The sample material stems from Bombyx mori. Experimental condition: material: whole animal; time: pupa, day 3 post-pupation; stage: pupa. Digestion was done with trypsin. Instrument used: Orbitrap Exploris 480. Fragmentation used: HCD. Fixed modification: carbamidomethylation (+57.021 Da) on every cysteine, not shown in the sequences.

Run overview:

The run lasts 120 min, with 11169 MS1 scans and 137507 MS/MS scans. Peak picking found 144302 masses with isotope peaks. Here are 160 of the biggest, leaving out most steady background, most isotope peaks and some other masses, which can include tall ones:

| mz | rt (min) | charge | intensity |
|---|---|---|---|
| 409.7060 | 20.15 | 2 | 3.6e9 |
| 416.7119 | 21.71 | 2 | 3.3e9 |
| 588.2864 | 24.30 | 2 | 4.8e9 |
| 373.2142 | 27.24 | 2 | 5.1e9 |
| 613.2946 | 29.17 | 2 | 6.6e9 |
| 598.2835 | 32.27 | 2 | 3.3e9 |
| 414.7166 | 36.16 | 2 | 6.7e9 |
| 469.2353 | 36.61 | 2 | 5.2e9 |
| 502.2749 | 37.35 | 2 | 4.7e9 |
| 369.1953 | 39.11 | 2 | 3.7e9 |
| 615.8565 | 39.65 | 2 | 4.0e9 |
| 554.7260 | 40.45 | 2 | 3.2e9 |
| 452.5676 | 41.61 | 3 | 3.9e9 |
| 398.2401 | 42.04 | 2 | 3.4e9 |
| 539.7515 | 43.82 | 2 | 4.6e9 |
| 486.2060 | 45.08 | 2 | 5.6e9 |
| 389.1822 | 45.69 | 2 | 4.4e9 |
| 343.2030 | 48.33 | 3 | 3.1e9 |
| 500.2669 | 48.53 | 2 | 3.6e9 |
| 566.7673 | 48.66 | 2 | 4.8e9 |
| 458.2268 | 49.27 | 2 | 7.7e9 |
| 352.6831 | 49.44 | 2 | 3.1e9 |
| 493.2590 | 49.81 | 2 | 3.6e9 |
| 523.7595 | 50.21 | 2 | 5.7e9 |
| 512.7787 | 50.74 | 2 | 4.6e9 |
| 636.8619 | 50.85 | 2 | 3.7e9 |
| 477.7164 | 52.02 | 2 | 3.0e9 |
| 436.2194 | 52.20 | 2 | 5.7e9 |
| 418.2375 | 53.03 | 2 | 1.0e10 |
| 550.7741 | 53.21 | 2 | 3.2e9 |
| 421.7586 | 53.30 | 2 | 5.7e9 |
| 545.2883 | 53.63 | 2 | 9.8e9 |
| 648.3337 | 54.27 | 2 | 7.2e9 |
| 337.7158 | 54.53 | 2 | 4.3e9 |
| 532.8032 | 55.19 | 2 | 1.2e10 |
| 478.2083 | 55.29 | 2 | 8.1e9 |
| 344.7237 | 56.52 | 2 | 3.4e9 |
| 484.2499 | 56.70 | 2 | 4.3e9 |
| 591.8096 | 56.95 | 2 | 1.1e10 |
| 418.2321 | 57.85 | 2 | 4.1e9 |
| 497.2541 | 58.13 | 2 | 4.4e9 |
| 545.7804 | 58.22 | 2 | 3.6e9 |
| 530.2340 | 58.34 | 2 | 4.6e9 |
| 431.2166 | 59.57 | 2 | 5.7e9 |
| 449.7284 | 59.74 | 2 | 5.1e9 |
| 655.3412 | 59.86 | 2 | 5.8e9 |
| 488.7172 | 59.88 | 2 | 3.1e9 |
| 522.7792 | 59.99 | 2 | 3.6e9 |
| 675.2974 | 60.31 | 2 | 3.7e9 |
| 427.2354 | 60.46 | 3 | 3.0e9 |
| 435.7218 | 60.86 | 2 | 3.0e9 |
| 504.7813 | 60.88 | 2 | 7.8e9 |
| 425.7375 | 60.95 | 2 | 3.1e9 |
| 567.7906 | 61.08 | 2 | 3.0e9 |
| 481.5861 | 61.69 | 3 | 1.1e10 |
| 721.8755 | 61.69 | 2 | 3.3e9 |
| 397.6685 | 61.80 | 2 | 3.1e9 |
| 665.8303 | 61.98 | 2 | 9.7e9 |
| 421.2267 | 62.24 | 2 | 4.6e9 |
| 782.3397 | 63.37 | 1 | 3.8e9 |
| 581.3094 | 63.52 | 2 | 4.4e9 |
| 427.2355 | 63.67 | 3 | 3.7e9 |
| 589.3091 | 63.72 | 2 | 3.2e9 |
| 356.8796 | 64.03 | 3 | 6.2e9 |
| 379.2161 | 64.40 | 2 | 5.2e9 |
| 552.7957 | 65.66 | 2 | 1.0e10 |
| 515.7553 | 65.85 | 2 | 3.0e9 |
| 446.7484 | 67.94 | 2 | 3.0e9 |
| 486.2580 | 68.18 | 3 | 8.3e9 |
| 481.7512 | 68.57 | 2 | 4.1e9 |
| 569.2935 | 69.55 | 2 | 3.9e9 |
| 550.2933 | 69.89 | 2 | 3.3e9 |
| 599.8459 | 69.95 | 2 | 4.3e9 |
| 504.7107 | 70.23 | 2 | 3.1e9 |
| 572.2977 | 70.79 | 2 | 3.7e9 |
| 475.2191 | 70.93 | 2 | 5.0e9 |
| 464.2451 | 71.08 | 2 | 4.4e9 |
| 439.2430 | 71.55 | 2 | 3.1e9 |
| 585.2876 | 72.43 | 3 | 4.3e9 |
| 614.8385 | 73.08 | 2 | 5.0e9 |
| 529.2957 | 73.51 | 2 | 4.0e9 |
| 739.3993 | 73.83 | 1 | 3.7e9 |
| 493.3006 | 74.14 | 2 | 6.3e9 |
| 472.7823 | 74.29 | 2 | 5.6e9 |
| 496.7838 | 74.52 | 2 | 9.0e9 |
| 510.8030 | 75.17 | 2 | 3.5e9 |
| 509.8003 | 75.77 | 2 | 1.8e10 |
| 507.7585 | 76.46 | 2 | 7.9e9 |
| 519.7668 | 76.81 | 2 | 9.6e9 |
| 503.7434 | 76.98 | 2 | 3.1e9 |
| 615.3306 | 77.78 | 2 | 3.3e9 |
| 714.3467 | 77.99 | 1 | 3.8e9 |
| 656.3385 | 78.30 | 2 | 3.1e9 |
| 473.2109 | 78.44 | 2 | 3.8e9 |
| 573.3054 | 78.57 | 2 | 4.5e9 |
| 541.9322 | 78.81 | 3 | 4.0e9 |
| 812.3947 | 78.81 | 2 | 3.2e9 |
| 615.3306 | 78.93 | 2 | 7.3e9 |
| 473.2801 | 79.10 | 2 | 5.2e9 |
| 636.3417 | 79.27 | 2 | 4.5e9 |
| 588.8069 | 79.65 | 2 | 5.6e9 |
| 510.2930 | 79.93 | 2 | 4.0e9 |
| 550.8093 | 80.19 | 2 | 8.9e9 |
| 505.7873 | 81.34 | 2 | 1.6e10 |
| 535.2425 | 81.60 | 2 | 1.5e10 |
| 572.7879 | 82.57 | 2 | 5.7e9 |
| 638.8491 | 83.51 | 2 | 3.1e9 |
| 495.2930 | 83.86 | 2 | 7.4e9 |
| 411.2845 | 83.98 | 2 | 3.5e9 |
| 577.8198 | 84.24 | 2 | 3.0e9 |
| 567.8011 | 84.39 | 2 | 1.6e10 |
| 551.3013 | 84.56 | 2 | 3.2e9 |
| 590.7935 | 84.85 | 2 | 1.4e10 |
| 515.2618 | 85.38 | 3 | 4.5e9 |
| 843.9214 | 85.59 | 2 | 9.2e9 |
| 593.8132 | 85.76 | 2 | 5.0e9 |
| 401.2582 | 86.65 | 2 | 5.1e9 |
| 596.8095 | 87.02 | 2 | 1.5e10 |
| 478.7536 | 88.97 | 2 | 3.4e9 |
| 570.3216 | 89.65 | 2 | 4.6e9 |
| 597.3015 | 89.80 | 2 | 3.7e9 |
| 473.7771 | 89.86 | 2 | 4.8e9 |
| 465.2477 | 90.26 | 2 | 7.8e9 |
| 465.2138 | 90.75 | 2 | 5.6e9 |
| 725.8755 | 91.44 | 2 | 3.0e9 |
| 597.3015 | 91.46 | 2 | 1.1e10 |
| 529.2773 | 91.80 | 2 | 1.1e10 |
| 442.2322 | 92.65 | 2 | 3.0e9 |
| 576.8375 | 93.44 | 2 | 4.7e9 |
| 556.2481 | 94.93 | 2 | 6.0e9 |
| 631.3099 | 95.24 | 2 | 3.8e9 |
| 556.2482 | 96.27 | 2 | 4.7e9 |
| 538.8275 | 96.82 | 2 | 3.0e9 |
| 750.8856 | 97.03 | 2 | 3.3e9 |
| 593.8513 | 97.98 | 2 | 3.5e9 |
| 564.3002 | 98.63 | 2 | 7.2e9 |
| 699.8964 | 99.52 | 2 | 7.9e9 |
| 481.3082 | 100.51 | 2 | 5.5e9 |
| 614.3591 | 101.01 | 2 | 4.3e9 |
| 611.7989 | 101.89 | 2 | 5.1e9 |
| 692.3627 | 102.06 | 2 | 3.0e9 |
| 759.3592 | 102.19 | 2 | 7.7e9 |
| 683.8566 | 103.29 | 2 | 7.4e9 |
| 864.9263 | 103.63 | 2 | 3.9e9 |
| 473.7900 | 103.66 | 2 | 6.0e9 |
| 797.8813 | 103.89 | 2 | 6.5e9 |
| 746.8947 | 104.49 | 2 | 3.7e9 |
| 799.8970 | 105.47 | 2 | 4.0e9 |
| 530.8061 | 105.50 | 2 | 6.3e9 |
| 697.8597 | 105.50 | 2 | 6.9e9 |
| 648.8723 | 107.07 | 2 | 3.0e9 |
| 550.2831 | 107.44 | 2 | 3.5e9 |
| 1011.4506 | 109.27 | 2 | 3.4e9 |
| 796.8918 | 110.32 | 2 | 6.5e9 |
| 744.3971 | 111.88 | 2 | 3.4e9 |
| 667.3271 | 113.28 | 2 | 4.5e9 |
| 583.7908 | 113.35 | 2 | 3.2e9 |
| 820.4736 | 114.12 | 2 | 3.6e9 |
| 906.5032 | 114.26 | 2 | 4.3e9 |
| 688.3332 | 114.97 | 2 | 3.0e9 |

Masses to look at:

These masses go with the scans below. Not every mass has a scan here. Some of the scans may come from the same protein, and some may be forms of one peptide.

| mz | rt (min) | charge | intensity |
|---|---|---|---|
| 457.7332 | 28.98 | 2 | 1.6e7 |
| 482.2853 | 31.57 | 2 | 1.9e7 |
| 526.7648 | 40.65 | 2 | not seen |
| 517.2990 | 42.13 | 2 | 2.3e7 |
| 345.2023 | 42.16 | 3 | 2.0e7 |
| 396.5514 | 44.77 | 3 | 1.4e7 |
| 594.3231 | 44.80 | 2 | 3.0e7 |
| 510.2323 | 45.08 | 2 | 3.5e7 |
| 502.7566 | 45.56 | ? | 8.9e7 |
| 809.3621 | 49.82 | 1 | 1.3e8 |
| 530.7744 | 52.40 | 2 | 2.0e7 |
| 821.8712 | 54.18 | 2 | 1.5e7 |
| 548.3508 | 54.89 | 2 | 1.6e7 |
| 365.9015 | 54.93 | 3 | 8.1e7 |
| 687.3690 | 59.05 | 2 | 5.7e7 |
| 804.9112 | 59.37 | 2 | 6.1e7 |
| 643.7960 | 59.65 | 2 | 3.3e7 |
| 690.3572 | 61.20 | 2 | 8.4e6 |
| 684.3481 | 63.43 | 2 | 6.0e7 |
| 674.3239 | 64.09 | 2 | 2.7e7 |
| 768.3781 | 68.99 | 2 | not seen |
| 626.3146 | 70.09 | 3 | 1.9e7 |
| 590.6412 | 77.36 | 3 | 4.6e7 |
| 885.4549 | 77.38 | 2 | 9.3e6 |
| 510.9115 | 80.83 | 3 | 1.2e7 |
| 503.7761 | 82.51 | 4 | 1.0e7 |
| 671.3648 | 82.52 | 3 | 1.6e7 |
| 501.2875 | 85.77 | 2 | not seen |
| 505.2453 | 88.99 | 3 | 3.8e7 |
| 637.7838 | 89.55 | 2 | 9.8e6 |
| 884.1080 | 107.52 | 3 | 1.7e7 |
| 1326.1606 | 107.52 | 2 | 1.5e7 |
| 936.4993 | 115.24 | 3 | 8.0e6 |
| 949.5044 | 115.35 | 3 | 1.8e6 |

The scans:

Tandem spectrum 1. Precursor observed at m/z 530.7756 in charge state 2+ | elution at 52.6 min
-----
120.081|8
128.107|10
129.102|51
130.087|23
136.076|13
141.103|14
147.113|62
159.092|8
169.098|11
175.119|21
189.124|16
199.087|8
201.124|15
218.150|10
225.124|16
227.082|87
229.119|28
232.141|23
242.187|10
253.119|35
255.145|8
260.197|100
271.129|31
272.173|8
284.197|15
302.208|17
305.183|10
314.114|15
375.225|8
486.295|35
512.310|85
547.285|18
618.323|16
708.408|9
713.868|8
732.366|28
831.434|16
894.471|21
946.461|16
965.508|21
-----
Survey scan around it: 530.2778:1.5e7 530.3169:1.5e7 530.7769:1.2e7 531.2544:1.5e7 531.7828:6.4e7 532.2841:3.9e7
Peak annotations:
175.119  y1
232.141  y2
547.285  y5
618.323  y6
732.366  y7
831.434  y8
946.461  y9
229.119  b2
201.124  a2
Top hit: IDVNASIDGR isolated at M+1
Reliability: very strong, 99%
From: Myotrophin (101741544, A0A8R2AM00)

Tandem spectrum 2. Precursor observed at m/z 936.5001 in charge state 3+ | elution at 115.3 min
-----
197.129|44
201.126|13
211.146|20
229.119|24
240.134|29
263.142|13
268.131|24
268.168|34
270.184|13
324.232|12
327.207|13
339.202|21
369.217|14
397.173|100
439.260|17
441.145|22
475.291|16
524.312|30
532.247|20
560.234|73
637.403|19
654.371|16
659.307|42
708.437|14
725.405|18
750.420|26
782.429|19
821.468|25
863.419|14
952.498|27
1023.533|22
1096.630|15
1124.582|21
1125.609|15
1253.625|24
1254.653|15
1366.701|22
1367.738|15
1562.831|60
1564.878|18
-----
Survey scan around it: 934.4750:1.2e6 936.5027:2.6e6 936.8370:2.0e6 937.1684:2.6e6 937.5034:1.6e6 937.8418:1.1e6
Peak annotations:
475.291  y5
750.420  y7
952.498  y9
1023.533  y10
1124.582  y11
1253.625  y12
1366.701  y13
1562.831  y15
268.131  b3
397.173  b4
560.234  b5
659.307  b6
240.134  a3
197.129  int PV
201.126  int VE-CO
211.146  int IP
229.119  int VE
263.142  int YV
268.168  int GIP
270.184  int GIV
327.207  int GIVG
439.260  int PVIE
Top hit: [-17.0265]-QGVEYVFGIVGIPVIETAMAFQSAGLK
Reliability: strong, 90%
From: 2-hydroxyacyl-CoA lyase (692884, Q2F5Z5)

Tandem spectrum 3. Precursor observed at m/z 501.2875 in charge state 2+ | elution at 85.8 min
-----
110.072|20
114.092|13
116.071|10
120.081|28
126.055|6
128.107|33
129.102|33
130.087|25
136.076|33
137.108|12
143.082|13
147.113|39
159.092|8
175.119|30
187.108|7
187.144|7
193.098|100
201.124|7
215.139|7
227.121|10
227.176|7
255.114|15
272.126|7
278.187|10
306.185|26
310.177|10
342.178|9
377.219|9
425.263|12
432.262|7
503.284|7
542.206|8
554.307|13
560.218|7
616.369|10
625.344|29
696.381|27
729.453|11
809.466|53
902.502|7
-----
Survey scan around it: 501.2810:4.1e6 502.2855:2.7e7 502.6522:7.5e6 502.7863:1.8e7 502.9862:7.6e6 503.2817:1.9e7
Peak annotations:
147.113  y1
432.262  y3
902.502  y7
129.102  y1-H2O
130.087  y1-NH3
187.108  a2
159.092  immonium W
Top hit: VDELIWVK
Reliability: strong, 90%
From: mRNA m(6)A methyltransferase (A0A8R2R0U9)

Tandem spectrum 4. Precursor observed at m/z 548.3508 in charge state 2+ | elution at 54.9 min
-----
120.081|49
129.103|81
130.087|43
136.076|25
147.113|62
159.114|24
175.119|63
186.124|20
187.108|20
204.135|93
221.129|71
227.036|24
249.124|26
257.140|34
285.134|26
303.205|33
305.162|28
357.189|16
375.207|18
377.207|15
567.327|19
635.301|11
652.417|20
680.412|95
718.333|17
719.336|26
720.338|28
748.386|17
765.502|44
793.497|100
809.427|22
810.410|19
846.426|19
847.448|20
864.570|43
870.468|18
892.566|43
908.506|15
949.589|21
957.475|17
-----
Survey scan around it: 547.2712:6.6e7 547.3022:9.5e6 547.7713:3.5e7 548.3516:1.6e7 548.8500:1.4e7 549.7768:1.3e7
Peak annotations:
147.113  y1
204.135  y2
303.205  y3
357.189  b3
567.327  b5
680.412  b6
793.497  b7
892.566  b8
949.589  b9
129.103  y1-H2O
130.087  y1-NH3
186.124  y2-H2O
187.108  y2-NH3
652.417  a6
765.502  a7
864.570  a8
Top hit: AERPLIIVGK
Reliability: very strong, 99%
From: 2-hydroxyacyl-CoA lyase (692884, Q2F5Z5)

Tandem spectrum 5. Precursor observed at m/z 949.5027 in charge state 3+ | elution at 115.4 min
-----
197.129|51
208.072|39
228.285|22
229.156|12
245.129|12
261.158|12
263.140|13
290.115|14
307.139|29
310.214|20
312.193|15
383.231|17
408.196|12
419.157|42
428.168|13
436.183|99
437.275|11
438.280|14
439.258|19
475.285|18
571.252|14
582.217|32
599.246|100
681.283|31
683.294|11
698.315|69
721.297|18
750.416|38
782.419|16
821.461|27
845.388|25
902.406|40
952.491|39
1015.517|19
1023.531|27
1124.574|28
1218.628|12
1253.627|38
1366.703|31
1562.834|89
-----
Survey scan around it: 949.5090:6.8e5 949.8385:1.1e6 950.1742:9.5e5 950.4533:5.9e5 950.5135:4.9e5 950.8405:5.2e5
Peak annotations: none
Top hit: not identified

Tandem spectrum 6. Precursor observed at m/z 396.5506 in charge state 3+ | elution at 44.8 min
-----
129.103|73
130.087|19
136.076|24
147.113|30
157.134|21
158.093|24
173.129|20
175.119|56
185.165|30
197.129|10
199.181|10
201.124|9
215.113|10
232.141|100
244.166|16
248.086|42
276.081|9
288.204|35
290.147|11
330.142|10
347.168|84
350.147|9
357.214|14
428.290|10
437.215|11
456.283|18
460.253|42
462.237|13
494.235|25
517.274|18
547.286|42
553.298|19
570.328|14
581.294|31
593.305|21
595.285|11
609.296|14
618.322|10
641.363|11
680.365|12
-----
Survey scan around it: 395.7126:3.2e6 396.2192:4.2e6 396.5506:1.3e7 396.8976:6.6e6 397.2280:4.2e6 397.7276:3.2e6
Peak annotations:
175.119  y1
232.141  y2
347.168  y3
460.253  y4
547.286  y5
618.322  y6
357.214  b3
456.283  b4
570.328  b5
641.363  b6
158.093  y1-NH3
215.113  y2-NH3
330.142  y3-NH3
553.298  b5-NH3
428.290  a4
173.129  int SI-CO
201.124  int SI
Top hit: KIDVNASIDGR
Reliability: very strong, 99%
From: Myotrophin (101741544, A0A8R2AM00)
Probably co-isolated: KGEFETGFDR, charge 3, m/z 395.86; its peaks: y2 290.147, y3 437.215, b4 462.237, y4 494.235, y5 595.285

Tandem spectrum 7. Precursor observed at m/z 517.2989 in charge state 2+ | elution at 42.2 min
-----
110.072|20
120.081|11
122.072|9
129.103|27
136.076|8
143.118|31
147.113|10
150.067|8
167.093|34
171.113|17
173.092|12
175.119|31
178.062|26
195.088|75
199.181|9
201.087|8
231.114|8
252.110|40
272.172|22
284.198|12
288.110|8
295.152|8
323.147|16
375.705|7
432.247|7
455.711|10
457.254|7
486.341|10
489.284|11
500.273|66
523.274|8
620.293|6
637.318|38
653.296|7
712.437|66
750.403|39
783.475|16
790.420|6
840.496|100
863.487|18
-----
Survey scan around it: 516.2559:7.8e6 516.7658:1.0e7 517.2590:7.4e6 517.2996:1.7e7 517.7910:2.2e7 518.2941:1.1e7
Peak annotations:
175.119  y1
272.172  y2
523.274  y4
637.318  y5
750.403  y6
375.705  y6++
863.487  y7
432.247  y7++
171.113  b2
284.198  b3
620.293  y5-NH3
143.118  a2
110.072  immonium H
Top hit: GLLLNNHPR
Reliability: very strong, 99%
From: 2-hydroxyacyl-CoA lyase (692884, Q2F5Z5)
Probably co-isolated: GHGAPELVVR, charge 2, m/z 517.79; its peaks: b2 195.088, b3 252.110, b4 323.147, y4 486.341, y6 712.437, y7 783.475, y8 840.496

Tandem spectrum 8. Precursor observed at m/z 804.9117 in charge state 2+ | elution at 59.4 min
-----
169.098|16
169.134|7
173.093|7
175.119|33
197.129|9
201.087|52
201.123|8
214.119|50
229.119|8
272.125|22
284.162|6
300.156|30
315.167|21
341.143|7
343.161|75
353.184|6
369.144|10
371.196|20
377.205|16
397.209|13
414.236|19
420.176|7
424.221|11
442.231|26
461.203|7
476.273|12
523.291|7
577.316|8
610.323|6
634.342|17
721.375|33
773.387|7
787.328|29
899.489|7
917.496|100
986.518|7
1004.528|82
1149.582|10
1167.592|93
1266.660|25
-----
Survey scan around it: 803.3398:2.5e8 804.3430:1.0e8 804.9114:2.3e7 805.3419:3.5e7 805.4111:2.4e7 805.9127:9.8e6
Peak annotations:
377.205  y3
476.273  y4
577.316  y5
634.342  y6
721.375  y7
917.496  y9
1004.528  y10
1167.592  y11
1266.660  y12
214.119  b3
343.161  b4
442.231  b5
899.489  y9-H2O
986.518  y10-H2O
1149.582  y11-H2O
424.221  b5-H2O
315.167  a4
414.236  a5
169.134  int PV-CO
173.093  int AE-CO
197.129  int PV
201.087  int AE
201.123  int TV
229.119  int EV
272.125  int AAE
284.162  int SPV
300.156  int AEV
371.196  int AAEV
Top hit: AAAEVYSPVSGTVTEK
Reliability: very strong, 99%
From: Glycine cleavage system H protein (101743217, A0A8R1WJ04)

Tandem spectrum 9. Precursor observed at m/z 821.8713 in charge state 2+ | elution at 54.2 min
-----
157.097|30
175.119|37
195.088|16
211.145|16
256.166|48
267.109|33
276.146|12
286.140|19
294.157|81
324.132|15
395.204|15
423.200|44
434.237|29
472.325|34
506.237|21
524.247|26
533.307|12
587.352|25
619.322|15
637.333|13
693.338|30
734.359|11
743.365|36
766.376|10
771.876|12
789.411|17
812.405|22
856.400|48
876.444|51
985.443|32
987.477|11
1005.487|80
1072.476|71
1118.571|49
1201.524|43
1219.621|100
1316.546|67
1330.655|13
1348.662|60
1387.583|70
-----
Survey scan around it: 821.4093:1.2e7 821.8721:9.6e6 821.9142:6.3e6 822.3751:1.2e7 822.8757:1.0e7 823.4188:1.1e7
Peak annotations:
175.119  y1
434.237  y4
533.307  y5
693.338  y6
856.400  y7
985.443  y8
1072.476  y9
1201.524  y10
1316.546  y11
1387.583  y12
157.097  b2
256.166  b3
286.140  int VAD
Top hit: GVVADESEYCVSTAR
Reliability: very strong, 99%
From: 2-hydroxyacyl-CoA lyase (692884, Q2F5Z5)
Probably co-isolated: VGHETIESSDDAILR, charge 2, m/z 821.41; its peaks: b3 294.157, b4 423.200, y4 472.325, b5 524.247, y5 587.352, b6 637.333, b7 766.376, y7 789.411, y8 876.444, y9 1005.487, y10 1118.571, y11 1219.621, y12 1348.662

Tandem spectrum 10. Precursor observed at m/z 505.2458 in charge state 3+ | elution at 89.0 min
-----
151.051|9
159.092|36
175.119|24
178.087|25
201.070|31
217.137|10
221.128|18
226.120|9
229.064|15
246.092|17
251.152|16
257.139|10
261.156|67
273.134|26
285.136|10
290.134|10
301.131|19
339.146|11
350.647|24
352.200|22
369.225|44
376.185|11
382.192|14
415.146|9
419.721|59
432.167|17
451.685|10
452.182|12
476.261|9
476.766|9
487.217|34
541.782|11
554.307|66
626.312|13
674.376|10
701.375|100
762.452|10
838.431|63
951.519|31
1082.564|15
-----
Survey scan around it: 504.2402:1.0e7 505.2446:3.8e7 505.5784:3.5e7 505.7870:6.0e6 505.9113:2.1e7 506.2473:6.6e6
Peak annotations:
175.119  y1
369.225  y3
554.307  y5
701.375  y6
838.431  y7
419.721  y7++
951.519  y8
476.261  y8++
1082.564  y9
541.782  y9++
246.092  b2
432.167  b3
352.200  y3-NH3
626.312  y10-NH3++
229.064  b2-NH3
415.146  b3-NH3
226.120  int QP
251.152  int LH
257.139  int HF-CO
273.134  int NW-CO
285.136  int HF
301.131  int NW
382.192  int MLH
159.092  immonium W
476.766  y8++ iso1
Top hit: MNWMLHFGQPPR
Reliability: very strong, 99%
From: 2-hydroxyacyl-CoA lyase (692884, Q2F5Z5)

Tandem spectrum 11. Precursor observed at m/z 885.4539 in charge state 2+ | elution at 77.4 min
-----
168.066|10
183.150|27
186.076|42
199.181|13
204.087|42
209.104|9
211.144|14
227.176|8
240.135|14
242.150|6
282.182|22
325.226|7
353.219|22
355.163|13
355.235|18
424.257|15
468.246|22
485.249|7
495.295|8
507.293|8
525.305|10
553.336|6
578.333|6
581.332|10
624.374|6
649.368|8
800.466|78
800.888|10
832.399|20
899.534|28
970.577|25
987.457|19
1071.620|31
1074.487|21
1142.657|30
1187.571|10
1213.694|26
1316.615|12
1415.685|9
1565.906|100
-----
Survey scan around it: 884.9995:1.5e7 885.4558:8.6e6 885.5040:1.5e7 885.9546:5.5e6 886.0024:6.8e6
Peak annotations:
485.249  y4
987.457  y8
1074.487  y9
1187.571  y10
1316.615  y11
1415.685  y12
227.176  b2
355.235  b3
199.181  a2
Top hit: IIQVEISPEEFHNSK
Reliability: strong, 90%
From: 2-hydroxyacyl-CoA lyase (692884, Q2F5Z5)

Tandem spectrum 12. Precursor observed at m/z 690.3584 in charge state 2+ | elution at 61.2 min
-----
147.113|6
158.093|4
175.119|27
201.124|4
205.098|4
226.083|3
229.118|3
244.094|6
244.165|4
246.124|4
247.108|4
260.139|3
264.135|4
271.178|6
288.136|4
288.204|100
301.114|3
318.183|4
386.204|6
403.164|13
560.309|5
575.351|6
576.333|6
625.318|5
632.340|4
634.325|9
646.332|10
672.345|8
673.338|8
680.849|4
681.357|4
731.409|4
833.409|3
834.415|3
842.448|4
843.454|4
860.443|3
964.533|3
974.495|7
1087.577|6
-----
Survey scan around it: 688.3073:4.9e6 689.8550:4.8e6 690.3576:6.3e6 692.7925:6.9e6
Peak annotations:
175.119  y1
731.409  y6
860.443  y7
974.495  y8
1087.577  y9
158.093  y1-NH3
842.448  y7-H2O
264.135  a2
680.849  parent-H2O++
681.357  parent-H2O++ iso1
843.454  y7-H2O iso1
Top hit: QYLNETNELVR isolated at M+1
Reliability: strong, 90%
From: Tetratricopeptide repeat protein 5 OB fold domain-containing protein (A0A8R2ALJ3)

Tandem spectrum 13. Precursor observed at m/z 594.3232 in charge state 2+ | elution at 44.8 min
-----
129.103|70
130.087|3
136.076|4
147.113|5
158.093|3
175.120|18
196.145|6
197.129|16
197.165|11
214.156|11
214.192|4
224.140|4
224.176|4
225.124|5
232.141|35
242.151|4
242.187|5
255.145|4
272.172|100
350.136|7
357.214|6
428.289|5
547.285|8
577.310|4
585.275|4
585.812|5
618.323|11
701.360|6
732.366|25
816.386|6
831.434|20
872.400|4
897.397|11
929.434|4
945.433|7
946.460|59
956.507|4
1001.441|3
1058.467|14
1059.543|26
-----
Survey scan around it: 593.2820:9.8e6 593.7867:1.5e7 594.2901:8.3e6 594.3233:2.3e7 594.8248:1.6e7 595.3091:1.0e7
Same neutral mass as scan 6, at another charge and at about the same time. The peaks in common include that scan's b3, y1, y2, y5 and y6.
Peak annotations:
175.120  y1
232.141  y2
547.285  y5
618.323  y6
732.366  y7
831.434  y8
946.460  y9
1059.543  y10
242.187  b2
357.214  b3
956.507  b9
158.093  y1-NH3
929.434  y9-NH3
224.176  b2-H2O
214.192  a2
585.812  parent-NH3++
Top hit: KIDVNASIDGR
Reliability: very strong, 99%
From: Myotrophin (101741544, A0A8R2AM00)

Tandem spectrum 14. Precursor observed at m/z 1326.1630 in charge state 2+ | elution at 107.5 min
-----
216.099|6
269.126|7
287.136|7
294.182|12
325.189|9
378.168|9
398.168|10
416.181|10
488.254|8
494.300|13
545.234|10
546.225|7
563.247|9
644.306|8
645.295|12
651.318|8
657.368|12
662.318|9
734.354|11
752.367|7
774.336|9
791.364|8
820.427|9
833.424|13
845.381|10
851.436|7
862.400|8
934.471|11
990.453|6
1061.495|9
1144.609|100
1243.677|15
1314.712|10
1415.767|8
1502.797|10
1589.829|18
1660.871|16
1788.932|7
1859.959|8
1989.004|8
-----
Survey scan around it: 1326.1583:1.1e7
Peak annotations:
294.182  y2
494.300  y4
657.368  y5
820.427  y6
934.471  y7
1144.609  y9
1243.677  y10
1314.712  y11
1415.767  y12
1502.797  y13
1589.829  y14
1660.871  y15
1788.932  y16
1859.959  y17
1989.004  y18
287.136  b3
416.181  b4
563.247  b5
662.318  b6
791.364  b7
862.400  b8
990.453  b9
1061.495  b10
269.126  b3-H2O
398.168  b4-H2O
545.234  b5-H2O
546.225  b5-NH3
644.306  b6-H2O
645.295  b6-NH3
774.336  b7-NH3
216.099  int NT
325.189  int PLN
378.168  int TEF
488.254  int PLNY
651.318  int PLNYY
752.367  int PLNYYT
Top hit: ANTEFVEAQASSTAVPLNYYTVFK isolated at M+1
Reliability: very strong, 99%
From: 2-hydroxyacyl-CoA lyase (692884, Q2F5Z5)

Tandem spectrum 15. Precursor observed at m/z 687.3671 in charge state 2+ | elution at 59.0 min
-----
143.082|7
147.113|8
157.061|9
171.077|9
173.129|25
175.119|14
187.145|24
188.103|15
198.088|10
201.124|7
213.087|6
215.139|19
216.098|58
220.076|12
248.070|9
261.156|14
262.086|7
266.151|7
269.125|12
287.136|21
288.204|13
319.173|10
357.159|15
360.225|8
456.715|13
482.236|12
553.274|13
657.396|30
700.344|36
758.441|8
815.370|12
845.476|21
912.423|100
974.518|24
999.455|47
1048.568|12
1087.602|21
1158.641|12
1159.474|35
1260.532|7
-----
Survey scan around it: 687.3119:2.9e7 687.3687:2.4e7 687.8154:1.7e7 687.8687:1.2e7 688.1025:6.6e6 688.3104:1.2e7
Peak annotations:
147.113  y1
261.156  y2
360.225  y3
657.396  y6
758.441  y7
845.476  y8
974.518  y9
1087.602  y10
1158.641  y11
216.098  b2
287.136  b3
198.088  b2-H2O
269.125  b3-H2O
188.103  a2
Top hit: NTALESTPSLVNK
Reliability: very strong, 99%
From: Glycine cleavage system H protein (101743217, A0A8R1WJ04)
Probably co-isolated: LTCSPDFAYGSR, charge 2, m/z 687.31; its peaks: y1 175.119, b2 215.139, y3 319.173, y4 482.236, y5 553.274, y6 700.344, y7 815.370, y8 912.423, y9 999.455, y11 1260.532

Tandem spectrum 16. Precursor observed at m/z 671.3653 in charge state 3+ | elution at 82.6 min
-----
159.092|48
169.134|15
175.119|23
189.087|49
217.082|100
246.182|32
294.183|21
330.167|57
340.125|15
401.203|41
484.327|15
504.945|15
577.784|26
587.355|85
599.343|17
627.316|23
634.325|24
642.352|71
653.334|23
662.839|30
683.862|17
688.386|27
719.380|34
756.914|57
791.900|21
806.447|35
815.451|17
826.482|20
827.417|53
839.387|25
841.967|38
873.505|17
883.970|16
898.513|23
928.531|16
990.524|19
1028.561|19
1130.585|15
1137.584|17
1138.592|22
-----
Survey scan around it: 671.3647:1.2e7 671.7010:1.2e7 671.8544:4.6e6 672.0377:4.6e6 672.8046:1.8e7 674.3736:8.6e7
Peak annotations:
246.182  y2
587.355  y10++
688.386  y12++
756.914  y13++
806.447  y14++
841.967  y15++
898.513  y16++
599.343  y16+++
642.352  y17+++
217.082  b2
330.167  b3
401.203  b4
839.387  b8
791.900  b14++
827.417  b15++
189.087  a2
340.125  int HSD
Top hit: SELAVHSDIRPFTEALVK
Reliability: very strong, 99%
From: 2-hydroxyacyl-CoA lyase (692884, Q2F5Z5)

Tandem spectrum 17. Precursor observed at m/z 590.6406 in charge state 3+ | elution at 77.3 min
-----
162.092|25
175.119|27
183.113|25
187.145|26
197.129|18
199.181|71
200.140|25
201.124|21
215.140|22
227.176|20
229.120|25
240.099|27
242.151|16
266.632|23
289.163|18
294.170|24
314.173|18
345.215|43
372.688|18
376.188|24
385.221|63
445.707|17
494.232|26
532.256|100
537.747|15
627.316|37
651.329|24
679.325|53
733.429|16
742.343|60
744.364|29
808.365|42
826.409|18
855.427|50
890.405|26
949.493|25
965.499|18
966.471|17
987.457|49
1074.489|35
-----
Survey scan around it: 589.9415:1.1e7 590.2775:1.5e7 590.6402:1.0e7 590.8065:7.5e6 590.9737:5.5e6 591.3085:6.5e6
The same neutral mass as scan 11, at another charge and at about the same time. Recurring here: that scan's b2, y8 and y9.
Peak annotations:
890.405  y7
445.707  y7++
987.457  y8
494.232  y8++
1074.489  y9
537.747  y9++
227.176  b2
199.181  a2
Top hit: IIQVEISPEEFHNSK
Reliability: strong, 90%
From: 2-hydroxyacyl-CoA lyase (692884, Q2F5Z5)

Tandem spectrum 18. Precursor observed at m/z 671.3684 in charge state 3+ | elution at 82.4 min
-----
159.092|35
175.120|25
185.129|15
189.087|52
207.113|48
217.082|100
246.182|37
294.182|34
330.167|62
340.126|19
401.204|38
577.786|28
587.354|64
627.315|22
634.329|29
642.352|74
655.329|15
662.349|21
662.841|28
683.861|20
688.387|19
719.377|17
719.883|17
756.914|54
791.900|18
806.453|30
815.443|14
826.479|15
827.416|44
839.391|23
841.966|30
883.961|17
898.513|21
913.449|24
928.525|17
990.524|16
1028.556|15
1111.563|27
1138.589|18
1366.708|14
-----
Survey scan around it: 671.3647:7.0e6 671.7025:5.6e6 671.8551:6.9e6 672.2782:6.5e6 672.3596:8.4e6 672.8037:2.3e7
The same precursor as scan 16 and at about the same time. Shared peaks include that scan's y2, y10++, y12++, y13++, y14++, y15++, y16++ and y17+++.
Peak annotations:
246.182  y2
587.354  y10++
688.387  y12++
756.914  y13++
806.453  y14++
841.966  y15++
898.513  y16++
642.352  y17+++
217.082  b2
330.167  b3
401.204  b4
839.391  b8
791.900  b14++
827.416  b15++
883.961  b16++
189.087  a2
185.129  int LA
340.126  int HSD
Top hit: SELAVHSDIRPFTEALVK
Reliability: very strong, 99%
From: 2-hydroxyacyl-CoA lyase (692884, Q2F5Z5)

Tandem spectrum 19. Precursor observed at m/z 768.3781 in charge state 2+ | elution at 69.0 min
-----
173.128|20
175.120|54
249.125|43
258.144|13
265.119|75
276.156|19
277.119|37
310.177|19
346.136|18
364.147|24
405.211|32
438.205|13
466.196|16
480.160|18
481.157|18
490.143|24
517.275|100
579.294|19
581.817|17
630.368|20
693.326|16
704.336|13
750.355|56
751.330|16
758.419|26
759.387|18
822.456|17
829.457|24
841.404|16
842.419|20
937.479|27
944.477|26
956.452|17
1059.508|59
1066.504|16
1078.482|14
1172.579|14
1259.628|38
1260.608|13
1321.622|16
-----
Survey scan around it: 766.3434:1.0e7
Peak annotations:
175.120  y1
517.275  y5
630.368  y6
758.419  y7
829.457  y8
944.477  y9
1059.508  y10
1172.579  y11
1259.628  y12
277.119  b2
364.147  b3
346.136  b3-H2O
249.125  a2
Top hit: FESIDDAQIPSASR
Reliability: strong, 90%
From: Tetratricopeptide repeat protein 5 OB fold domain-containing protein (A0A8R2ALJ3)

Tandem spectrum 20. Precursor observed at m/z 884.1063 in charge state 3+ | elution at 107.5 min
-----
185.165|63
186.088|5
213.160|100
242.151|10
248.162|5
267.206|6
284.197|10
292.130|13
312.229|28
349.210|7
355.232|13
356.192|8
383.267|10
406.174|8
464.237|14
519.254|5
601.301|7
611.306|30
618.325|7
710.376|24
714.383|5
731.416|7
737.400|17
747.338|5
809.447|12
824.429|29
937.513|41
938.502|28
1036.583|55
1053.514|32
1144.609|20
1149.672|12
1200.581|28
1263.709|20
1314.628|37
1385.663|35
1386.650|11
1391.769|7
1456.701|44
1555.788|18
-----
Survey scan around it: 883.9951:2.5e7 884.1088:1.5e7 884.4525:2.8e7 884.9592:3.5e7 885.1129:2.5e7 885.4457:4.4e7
Peak annotations:
1144.609  y9
186.088  b2
Top hit: ANTEFVEAQASSTAVPLNYYTVFK
Reliability: very weak, 35%
From: 2-hydroxyacyl-CoA lyase (692884, Q2F5Z5), if the peptide is right
Probably co-isolated: VLVAANFDEVVFDTTK, charge 2, m/z 884.46; its peaks: b2 213.160, y2 248.162, b3 312.229, y3 349.210, b4 383.267, y4 464.237, y5 611.306, y6 710.376, y9 1053.514, y10 1200.581, y11 1314.628, y12 1385.663, y13 1456.701

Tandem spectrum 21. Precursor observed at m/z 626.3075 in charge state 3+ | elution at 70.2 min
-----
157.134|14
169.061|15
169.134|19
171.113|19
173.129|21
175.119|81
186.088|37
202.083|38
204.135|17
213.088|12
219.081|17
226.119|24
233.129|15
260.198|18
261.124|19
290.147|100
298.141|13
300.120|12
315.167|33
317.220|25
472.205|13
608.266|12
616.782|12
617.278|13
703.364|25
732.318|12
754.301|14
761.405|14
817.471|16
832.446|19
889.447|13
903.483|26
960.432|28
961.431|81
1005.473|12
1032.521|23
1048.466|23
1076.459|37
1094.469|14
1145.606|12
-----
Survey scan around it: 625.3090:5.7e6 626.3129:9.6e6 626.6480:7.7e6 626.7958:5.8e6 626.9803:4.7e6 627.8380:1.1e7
Peak annotations:
260.198  y2
761.405  y6
832.446  y7
903.483  y8
1032.521  y9
1145.606  y10
703.364  y12++
472.205  b5
732.318  b7
171.113  a2
Top hit: TPDGTPYLEAAEKDEIK
Reliability: strong, 90%
From: Myotrophin (101741544, A0A8R2AM00)

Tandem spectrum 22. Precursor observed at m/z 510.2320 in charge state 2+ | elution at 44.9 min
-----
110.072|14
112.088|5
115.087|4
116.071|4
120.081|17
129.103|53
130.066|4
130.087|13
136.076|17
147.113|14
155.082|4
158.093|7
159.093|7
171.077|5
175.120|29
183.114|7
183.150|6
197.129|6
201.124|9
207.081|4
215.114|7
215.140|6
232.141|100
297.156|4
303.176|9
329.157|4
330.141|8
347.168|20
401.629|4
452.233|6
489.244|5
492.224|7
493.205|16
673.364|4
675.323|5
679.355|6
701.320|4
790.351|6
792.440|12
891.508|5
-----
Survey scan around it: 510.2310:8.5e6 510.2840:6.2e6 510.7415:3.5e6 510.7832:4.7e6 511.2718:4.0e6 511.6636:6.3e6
Peak annotations: none
Top hit: unknown

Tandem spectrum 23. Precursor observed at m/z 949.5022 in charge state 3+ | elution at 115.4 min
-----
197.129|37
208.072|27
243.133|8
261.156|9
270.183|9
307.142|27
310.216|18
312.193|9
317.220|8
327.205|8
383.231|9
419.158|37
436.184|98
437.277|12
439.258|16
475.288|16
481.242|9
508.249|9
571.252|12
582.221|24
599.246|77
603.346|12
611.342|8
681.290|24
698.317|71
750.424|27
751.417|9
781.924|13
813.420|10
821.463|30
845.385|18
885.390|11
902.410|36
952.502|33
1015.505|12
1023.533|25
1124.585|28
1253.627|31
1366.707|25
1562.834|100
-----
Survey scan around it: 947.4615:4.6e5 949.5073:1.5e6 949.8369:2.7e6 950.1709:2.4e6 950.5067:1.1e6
Peak annotations: none
Top hit: unidentified

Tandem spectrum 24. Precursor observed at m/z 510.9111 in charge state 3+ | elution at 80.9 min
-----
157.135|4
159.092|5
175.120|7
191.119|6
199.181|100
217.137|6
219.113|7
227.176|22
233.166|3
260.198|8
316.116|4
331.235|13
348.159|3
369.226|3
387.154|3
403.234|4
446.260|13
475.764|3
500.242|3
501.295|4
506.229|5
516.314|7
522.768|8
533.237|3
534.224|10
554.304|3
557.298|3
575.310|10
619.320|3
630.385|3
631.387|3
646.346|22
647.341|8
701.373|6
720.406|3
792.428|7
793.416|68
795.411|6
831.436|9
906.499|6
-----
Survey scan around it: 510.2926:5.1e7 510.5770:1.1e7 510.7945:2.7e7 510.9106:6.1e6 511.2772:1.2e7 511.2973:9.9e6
Peak annotations:
175.120  y1
369.226  y3
554.304  y5
701.373  y6
159.092  immonium W
Top hit: MNWM[+15.9949]LHFGQPPR isolated at M+1
Reliability: very weak, 30%
Alternative assignments: M[+15.9949]NWMLHFGQPPR isolated at M+1 (very weak, 5%)
The site of the modification is ambiguous.
From: 2-hydroxyacyl-CoA lyase (692884, Q2F5Z5), if the peptide is right

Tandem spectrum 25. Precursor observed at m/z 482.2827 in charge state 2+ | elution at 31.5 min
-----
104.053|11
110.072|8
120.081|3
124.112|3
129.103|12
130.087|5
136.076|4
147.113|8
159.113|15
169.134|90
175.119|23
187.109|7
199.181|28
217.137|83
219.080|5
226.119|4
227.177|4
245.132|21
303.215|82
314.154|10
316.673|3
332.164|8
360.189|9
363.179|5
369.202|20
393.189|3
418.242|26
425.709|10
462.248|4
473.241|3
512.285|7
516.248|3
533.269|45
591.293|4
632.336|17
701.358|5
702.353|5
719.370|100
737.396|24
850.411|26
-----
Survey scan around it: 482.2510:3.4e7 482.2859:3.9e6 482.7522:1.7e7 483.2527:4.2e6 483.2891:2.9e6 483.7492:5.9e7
Peak annotations:
147.113  y1
512.285  y4
737.396  y6
369.202  y6++
227.177  b2
129.103  y1-H2O
130.087  y1-NH3
199.181  a2
363.179  int PQH
462.248  int PQHV
591.293  int PQHVE
110.072  immonium H
Top hit: LIPQHVEK
Reliability: moderate, 80%
From: 2-hydroxyacyl-CoA lyase (692884, Q2F5Z5), if the peptide is right

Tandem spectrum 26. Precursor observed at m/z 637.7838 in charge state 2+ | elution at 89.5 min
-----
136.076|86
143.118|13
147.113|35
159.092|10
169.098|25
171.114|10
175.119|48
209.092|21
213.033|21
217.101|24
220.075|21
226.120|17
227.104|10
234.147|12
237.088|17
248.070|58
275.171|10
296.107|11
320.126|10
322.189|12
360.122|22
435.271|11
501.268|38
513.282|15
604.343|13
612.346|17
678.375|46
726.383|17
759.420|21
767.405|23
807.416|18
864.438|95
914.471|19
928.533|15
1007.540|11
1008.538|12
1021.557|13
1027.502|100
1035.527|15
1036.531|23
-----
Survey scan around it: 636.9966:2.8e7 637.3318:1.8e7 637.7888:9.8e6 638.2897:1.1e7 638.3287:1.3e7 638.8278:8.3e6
Peak annotations:
175.119  y1
322.189  y2
435.271  y3
678.375  y5
807.416  y6
864.438  y7
1027.502  y8
248.070  b2
220.075  a2
136.076  immonium Y
159.092  immonium W
Top hit: SCYGEGWLFR
Reliability: very strong, 99%
From: Glycine cleavage system H protein (101743217, A0A8R1WJ04)
Probably co-isolated: RVQEVFFEFPQPEQK, charge 3, m/z 636.66; its peaks: y1 147.113, y2 275.171, y4 501.268, b4 513.282, b5 612.346, y6 726.383, b6 759.420, b8 1035.527

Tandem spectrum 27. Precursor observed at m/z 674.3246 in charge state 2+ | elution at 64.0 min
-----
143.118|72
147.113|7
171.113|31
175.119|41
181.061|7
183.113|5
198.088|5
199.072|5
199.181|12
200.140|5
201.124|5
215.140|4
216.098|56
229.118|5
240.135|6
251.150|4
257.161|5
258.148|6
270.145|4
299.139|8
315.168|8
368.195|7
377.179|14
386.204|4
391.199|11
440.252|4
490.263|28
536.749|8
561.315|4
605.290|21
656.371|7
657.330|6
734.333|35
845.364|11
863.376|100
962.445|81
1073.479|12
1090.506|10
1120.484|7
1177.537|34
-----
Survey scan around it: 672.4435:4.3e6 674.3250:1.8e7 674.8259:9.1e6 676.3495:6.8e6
Peak annotations:
175.119  y1
377.179  y3
490.263  y4
605.290  y5
734.333  y6
863.376  y7
962.445  y8
1090.506  y9
1177.537  y10
171.113  b2
258.148  b3
386.204  b4
845.364  y7-H2O
1073.479  y9-NH3
536.749  y9-H2O++
240.135  b3-H2O
368.195  b4-H2O
143.118  a2
183.113  int IS-H2O
198.088  int SQ-H2O
201.124  int IS
216.098  int SQ
229.118  int VE
315.168  int SQV
Top hit: GISQVEEDLSDR
Reliability: very strong, 99%
From: Paralytic peptide (BmPP, Q95YI2)

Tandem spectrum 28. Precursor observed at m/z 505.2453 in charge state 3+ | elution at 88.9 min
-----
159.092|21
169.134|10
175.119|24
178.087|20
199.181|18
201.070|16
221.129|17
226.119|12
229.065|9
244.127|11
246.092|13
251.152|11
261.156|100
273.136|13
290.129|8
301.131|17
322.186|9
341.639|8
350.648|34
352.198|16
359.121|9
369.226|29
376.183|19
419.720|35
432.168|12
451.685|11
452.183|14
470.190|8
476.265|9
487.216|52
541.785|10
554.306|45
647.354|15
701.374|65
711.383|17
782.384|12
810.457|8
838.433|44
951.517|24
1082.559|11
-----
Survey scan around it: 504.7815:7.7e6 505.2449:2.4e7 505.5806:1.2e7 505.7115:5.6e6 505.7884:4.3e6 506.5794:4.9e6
Same precursor as scan 10 and at about the same time. The peaks in common include scan 10's y5, y6, y7, y7++, y8, y8++, y9 and y9++.
Peak annotations:
175.119  y1
369.226  y3
554.306  y5
701.374  y6
838.433  y7
419.720  y7++
951.517  y8
476.265  y8++
1082.559  y9
541.785  y9++
246.092  b2
432.168  b3
352.198  y3-NH3
229.065  b2-NH3
226.119  int QP
251.152  int LH
273.136  int NW-CO
301.131  int NW
159.092  immonium W
Top hit: MNWMLHFGQPPR
Reliability: very strong, 99%
From: 2-hydroxyacyl-CoA lyase (692884, Q2F5Z5)

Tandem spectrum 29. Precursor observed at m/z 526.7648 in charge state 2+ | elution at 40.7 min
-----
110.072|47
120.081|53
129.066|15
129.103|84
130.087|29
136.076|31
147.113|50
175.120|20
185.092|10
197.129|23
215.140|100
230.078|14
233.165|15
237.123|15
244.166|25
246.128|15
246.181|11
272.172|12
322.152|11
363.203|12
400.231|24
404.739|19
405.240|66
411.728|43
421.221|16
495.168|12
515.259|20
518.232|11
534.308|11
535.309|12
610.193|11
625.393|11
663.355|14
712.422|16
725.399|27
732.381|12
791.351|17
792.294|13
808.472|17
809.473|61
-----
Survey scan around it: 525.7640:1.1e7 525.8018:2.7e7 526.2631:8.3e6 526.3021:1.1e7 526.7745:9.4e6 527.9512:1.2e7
Peak annotations: none
Top hit: not identified

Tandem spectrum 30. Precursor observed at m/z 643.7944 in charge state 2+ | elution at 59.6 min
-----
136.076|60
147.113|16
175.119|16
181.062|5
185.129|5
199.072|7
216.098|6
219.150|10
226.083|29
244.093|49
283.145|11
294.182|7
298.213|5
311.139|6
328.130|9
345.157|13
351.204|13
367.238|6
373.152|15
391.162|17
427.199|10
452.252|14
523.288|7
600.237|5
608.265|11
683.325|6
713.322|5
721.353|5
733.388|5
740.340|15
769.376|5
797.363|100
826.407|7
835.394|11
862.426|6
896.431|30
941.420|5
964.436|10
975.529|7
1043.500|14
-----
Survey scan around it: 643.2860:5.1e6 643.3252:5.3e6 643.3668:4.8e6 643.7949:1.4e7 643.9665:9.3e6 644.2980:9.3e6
Peak annotations:
147.113  y1
294.182  y2
351.204  y3
452.252  y4
523.288  y5
683.325  y6
740.340  y7
797.363  y8
896.431  y9
1043.500  y10
244.093  b2
391.162  b3
226.083  b2-H2O
373.152  b3-H2O
216.098  a2
Top hit: ENFVGGCATGFK
Reliability: very strong, 99%
From: Paralytic peptide (BmPP, Q95YI2)

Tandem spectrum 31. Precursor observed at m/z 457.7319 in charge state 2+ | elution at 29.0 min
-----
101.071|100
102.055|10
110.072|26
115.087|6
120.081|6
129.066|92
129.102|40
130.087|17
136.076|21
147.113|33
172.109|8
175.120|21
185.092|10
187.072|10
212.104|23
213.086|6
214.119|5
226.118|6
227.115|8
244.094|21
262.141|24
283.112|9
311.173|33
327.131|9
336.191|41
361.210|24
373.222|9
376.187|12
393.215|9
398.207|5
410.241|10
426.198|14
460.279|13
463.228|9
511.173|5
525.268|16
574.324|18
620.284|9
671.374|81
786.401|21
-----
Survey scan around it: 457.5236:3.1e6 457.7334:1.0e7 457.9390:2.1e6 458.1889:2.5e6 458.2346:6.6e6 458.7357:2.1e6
Peak annotations:
147.113  y1
262.141  y2
361.210  y3
460.279  y4
574.324  y5
671.374  y6
336.191  y6++
786.401  y7
129.066  b2
244.094  b3
129.102  y1-H2O
130.087  y1-NH3
101.071  a2
185.092  int DP-CO
187.072  int AD
212.104  int PN
213.086  int DP
214.119  int NV
311.173  int PNV
327.131  int DPN
410.241  int PNVV
426.198  int DPNV
525.268  int PNVVD
Top hit: GADPNVVDK
Reliability: very strong, 99%
From: Myotrophin (101741544, A0A8R2AM00)

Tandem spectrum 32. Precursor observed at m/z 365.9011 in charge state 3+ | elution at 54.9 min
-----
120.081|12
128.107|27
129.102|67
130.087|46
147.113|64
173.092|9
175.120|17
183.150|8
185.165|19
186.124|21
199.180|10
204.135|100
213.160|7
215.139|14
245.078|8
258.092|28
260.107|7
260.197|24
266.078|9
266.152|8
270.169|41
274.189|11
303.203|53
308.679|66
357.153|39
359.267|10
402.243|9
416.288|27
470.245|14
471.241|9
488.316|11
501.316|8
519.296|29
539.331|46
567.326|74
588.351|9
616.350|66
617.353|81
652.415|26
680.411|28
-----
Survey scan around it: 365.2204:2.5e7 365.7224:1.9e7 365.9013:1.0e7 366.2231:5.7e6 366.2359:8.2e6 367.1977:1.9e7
The same neutral mass as scan 4, in a different charge state and at about the same time. Shared peaks include that scan's b5, b6, y1, y2 and y3.
Peak annotations:
147.113  y1
204.135  y2
303.203  y3
416.288  y4
567.326  b5
680.411  b6
129.102  y1-H2O
130.087  y1-NH3
186.124  y2-H2O
173.092  a2
539.331  a5
652.415  a6
Top hit: AERPLIIVGK
Reliability: very strong, 99%
From: 2-hydroxyacyl-CoA lyase (692884, Q2F5Z5)

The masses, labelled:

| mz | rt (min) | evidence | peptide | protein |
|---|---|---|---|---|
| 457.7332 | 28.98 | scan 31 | GADPNVVDK | Myotrophin (A0A8R2AM00) |
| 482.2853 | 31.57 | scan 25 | LIPQHVEK (uncertain) | 2-hydroxyacyl-CoA lyase (Q2F5Z5), if the peptide is right |
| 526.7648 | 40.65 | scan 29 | not assigned | - |
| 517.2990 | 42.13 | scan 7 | GLLLNNHPR | 2-hydroxyacyl-CoA lyase (Q2F5Z5) |
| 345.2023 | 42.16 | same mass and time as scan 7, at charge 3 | GLLLNNHPR | 2-hydroxyacyl-CoA lyase (Q2F5Z5) |
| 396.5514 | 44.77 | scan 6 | KIDVNASIDGR | Myotrophin (A0A8R2AM00) |
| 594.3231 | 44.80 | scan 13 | KIDVNASIDGR | Myotrophin (A0A8R2AM00) |
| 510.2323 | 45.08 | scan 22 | not assigned | - |
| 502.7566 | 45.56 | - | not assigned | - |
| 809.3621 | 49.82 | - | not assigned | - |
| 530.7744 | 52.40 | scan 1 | IDVNASIDGR isolated at M+1 | Myotrophin (A0A8R2AM00) |
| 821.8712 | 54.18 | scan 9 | GVVADESEYCVSTAR | 2-hydroxyacyl-CoA lyase (Q2F5Z5) |
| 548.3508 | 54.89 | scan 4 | AERPLIIVGK | 2-hydroxyacyl-CoA lyase (Q2F5Z5) |
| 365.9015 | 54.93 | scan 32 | AERPLIIVGK | 2-hydroxyacyl-CoA lyase (Q2F5Z5) |
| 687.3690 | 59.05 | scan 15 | NTALESTPSLVNK | Glycine cleavage system H protein (A0A8R1WJ04) |
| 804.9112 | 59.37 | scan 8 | AAAEVYSPVSGTVTEK | Glycine cleavage system H protein (A0A8R1WJ04) |
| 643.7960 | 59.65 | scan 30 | ENFVGGCATGFK | BmPP |
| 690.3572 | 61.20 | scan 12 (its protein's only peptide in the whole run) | QYLNETNELVR isolated at M+1 | Tetratricopeptide repeat protein 5 OB fold domain-containing protein (A0A8R2ALJ3) (rests on one peptide) |
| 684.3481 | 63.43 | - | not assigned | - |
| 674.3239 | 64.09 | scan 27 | GISQVEEDLSDR | BmPP |
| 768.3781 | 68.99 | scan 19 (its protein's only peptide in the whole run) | FESIDDAQIPSASR | Tetratricopeptide repeat protein 5 OB fold domain-containing protein (A0A8R2ALJ3) (rests on one peptide) |
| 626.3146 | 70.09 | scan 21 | TPDGTPYLEAAEKDEIK | Myotrophin (A0A8R2AM00) |
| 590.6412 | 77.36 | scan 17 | IIQVEISPEEFHNSK | 2-hydroxyacyl-CoA lyase (Q2F5Z5) |
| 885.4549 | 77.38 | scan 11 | IIQVEISPEEFHNSK | 2-hydroxyacyl-CoA lyase (Q2F5Z5) |
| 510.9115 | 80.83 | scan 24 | MNWM[+15.9949]LHFGQPPR isolated at M+1 (only a guess) | 2-hydroxyacyl-CoA lyase (Q2F5Z5), if the peptide is right |
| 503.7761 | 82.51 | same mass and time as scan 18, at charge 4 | SELAVHSDIRPFTEALVK | 2-hydroxyacyl-CoA lyase (Q2F5Z5) |
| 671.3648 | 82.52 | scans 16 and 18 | SELAVHSDIRPFTEALVK | 2-hydroxyacyl-CoA lyase (Q2F5Z5) |
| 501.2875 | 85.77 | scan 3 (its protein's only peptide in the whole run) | VDELIWVK | mRNA m(6)A methyltransferase (A0A8R2R0U9) (rests on one peptide) |
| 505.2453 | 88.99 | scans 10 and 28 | MNWMLHFGQPPR | 2-hydroxyacyl-CoA lyase (Q2F5Z5) |
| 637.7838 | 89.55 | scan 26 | SCYGEGWLFR | Glycine cleavage system H protein (A0A8R1WJ04) |
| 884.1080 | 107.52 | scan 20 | ANTEFVEAQASSTAVPLNYYTVFK (only a guess) | 2-hydroxyacyl-CoA lyase (Q2F5Z5), if the peptide is right |
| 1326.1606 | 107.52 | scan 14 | ANTEFVEAQASSTAVPLNYYTVFK isolated at M+1 | 2-hydroxyacyl-CoA lyase (Q2F5Z5) |
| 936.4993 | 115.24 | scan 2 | [-17.0265]-QGVEYVFGIVGIPVIETAMAFQSAGLK | 2-hydroxyacyl-CoA lyase (Q2F5Z5) |
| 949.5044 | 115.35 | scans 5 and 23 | not assigned | - |

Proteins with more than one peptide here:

- Scans 1, 6, 13, 21 and 31: 4 peptides of Myotrophin (101741544, A0A8R2AM00). These scans cover residues 24-34, 56-64 and 96-112 of its 116 residues.
- Scans 2, 4, 7, 9, 10, 11, 14, 16, 17, 18, 28 and 32: 8 peptides of 2-hydroxyacyl-CoA lyase (692884, Q2F5Z5). These scans cover residues 40-66, 227-236, 266-280, 297-308, 315-329, 331-348, 374-397 and 422-430 of its 593 residues. Scans 20, 24 and 25 may belong here too.
- Scans 8, 15 and 26: 3 peptides of Glycine cleavage system H protein (101743217, A0A8R1WJ04). These scans cover residues 96-134 of its 161 residues.
- Scans 12 and 19: 2 peptides of Tetratricopeptide repeat protein 5 OB fold domain-containing protein (A0A8R2ALJ3). These scans cover residues 62-75 and 277-287 of its 449 residues.
- Scans 27 and 30: 2 peptides of Paralytic peptide (BmPP, Q95YI2). These scans cover residues 35-46 and 109-120 of its 131 residues.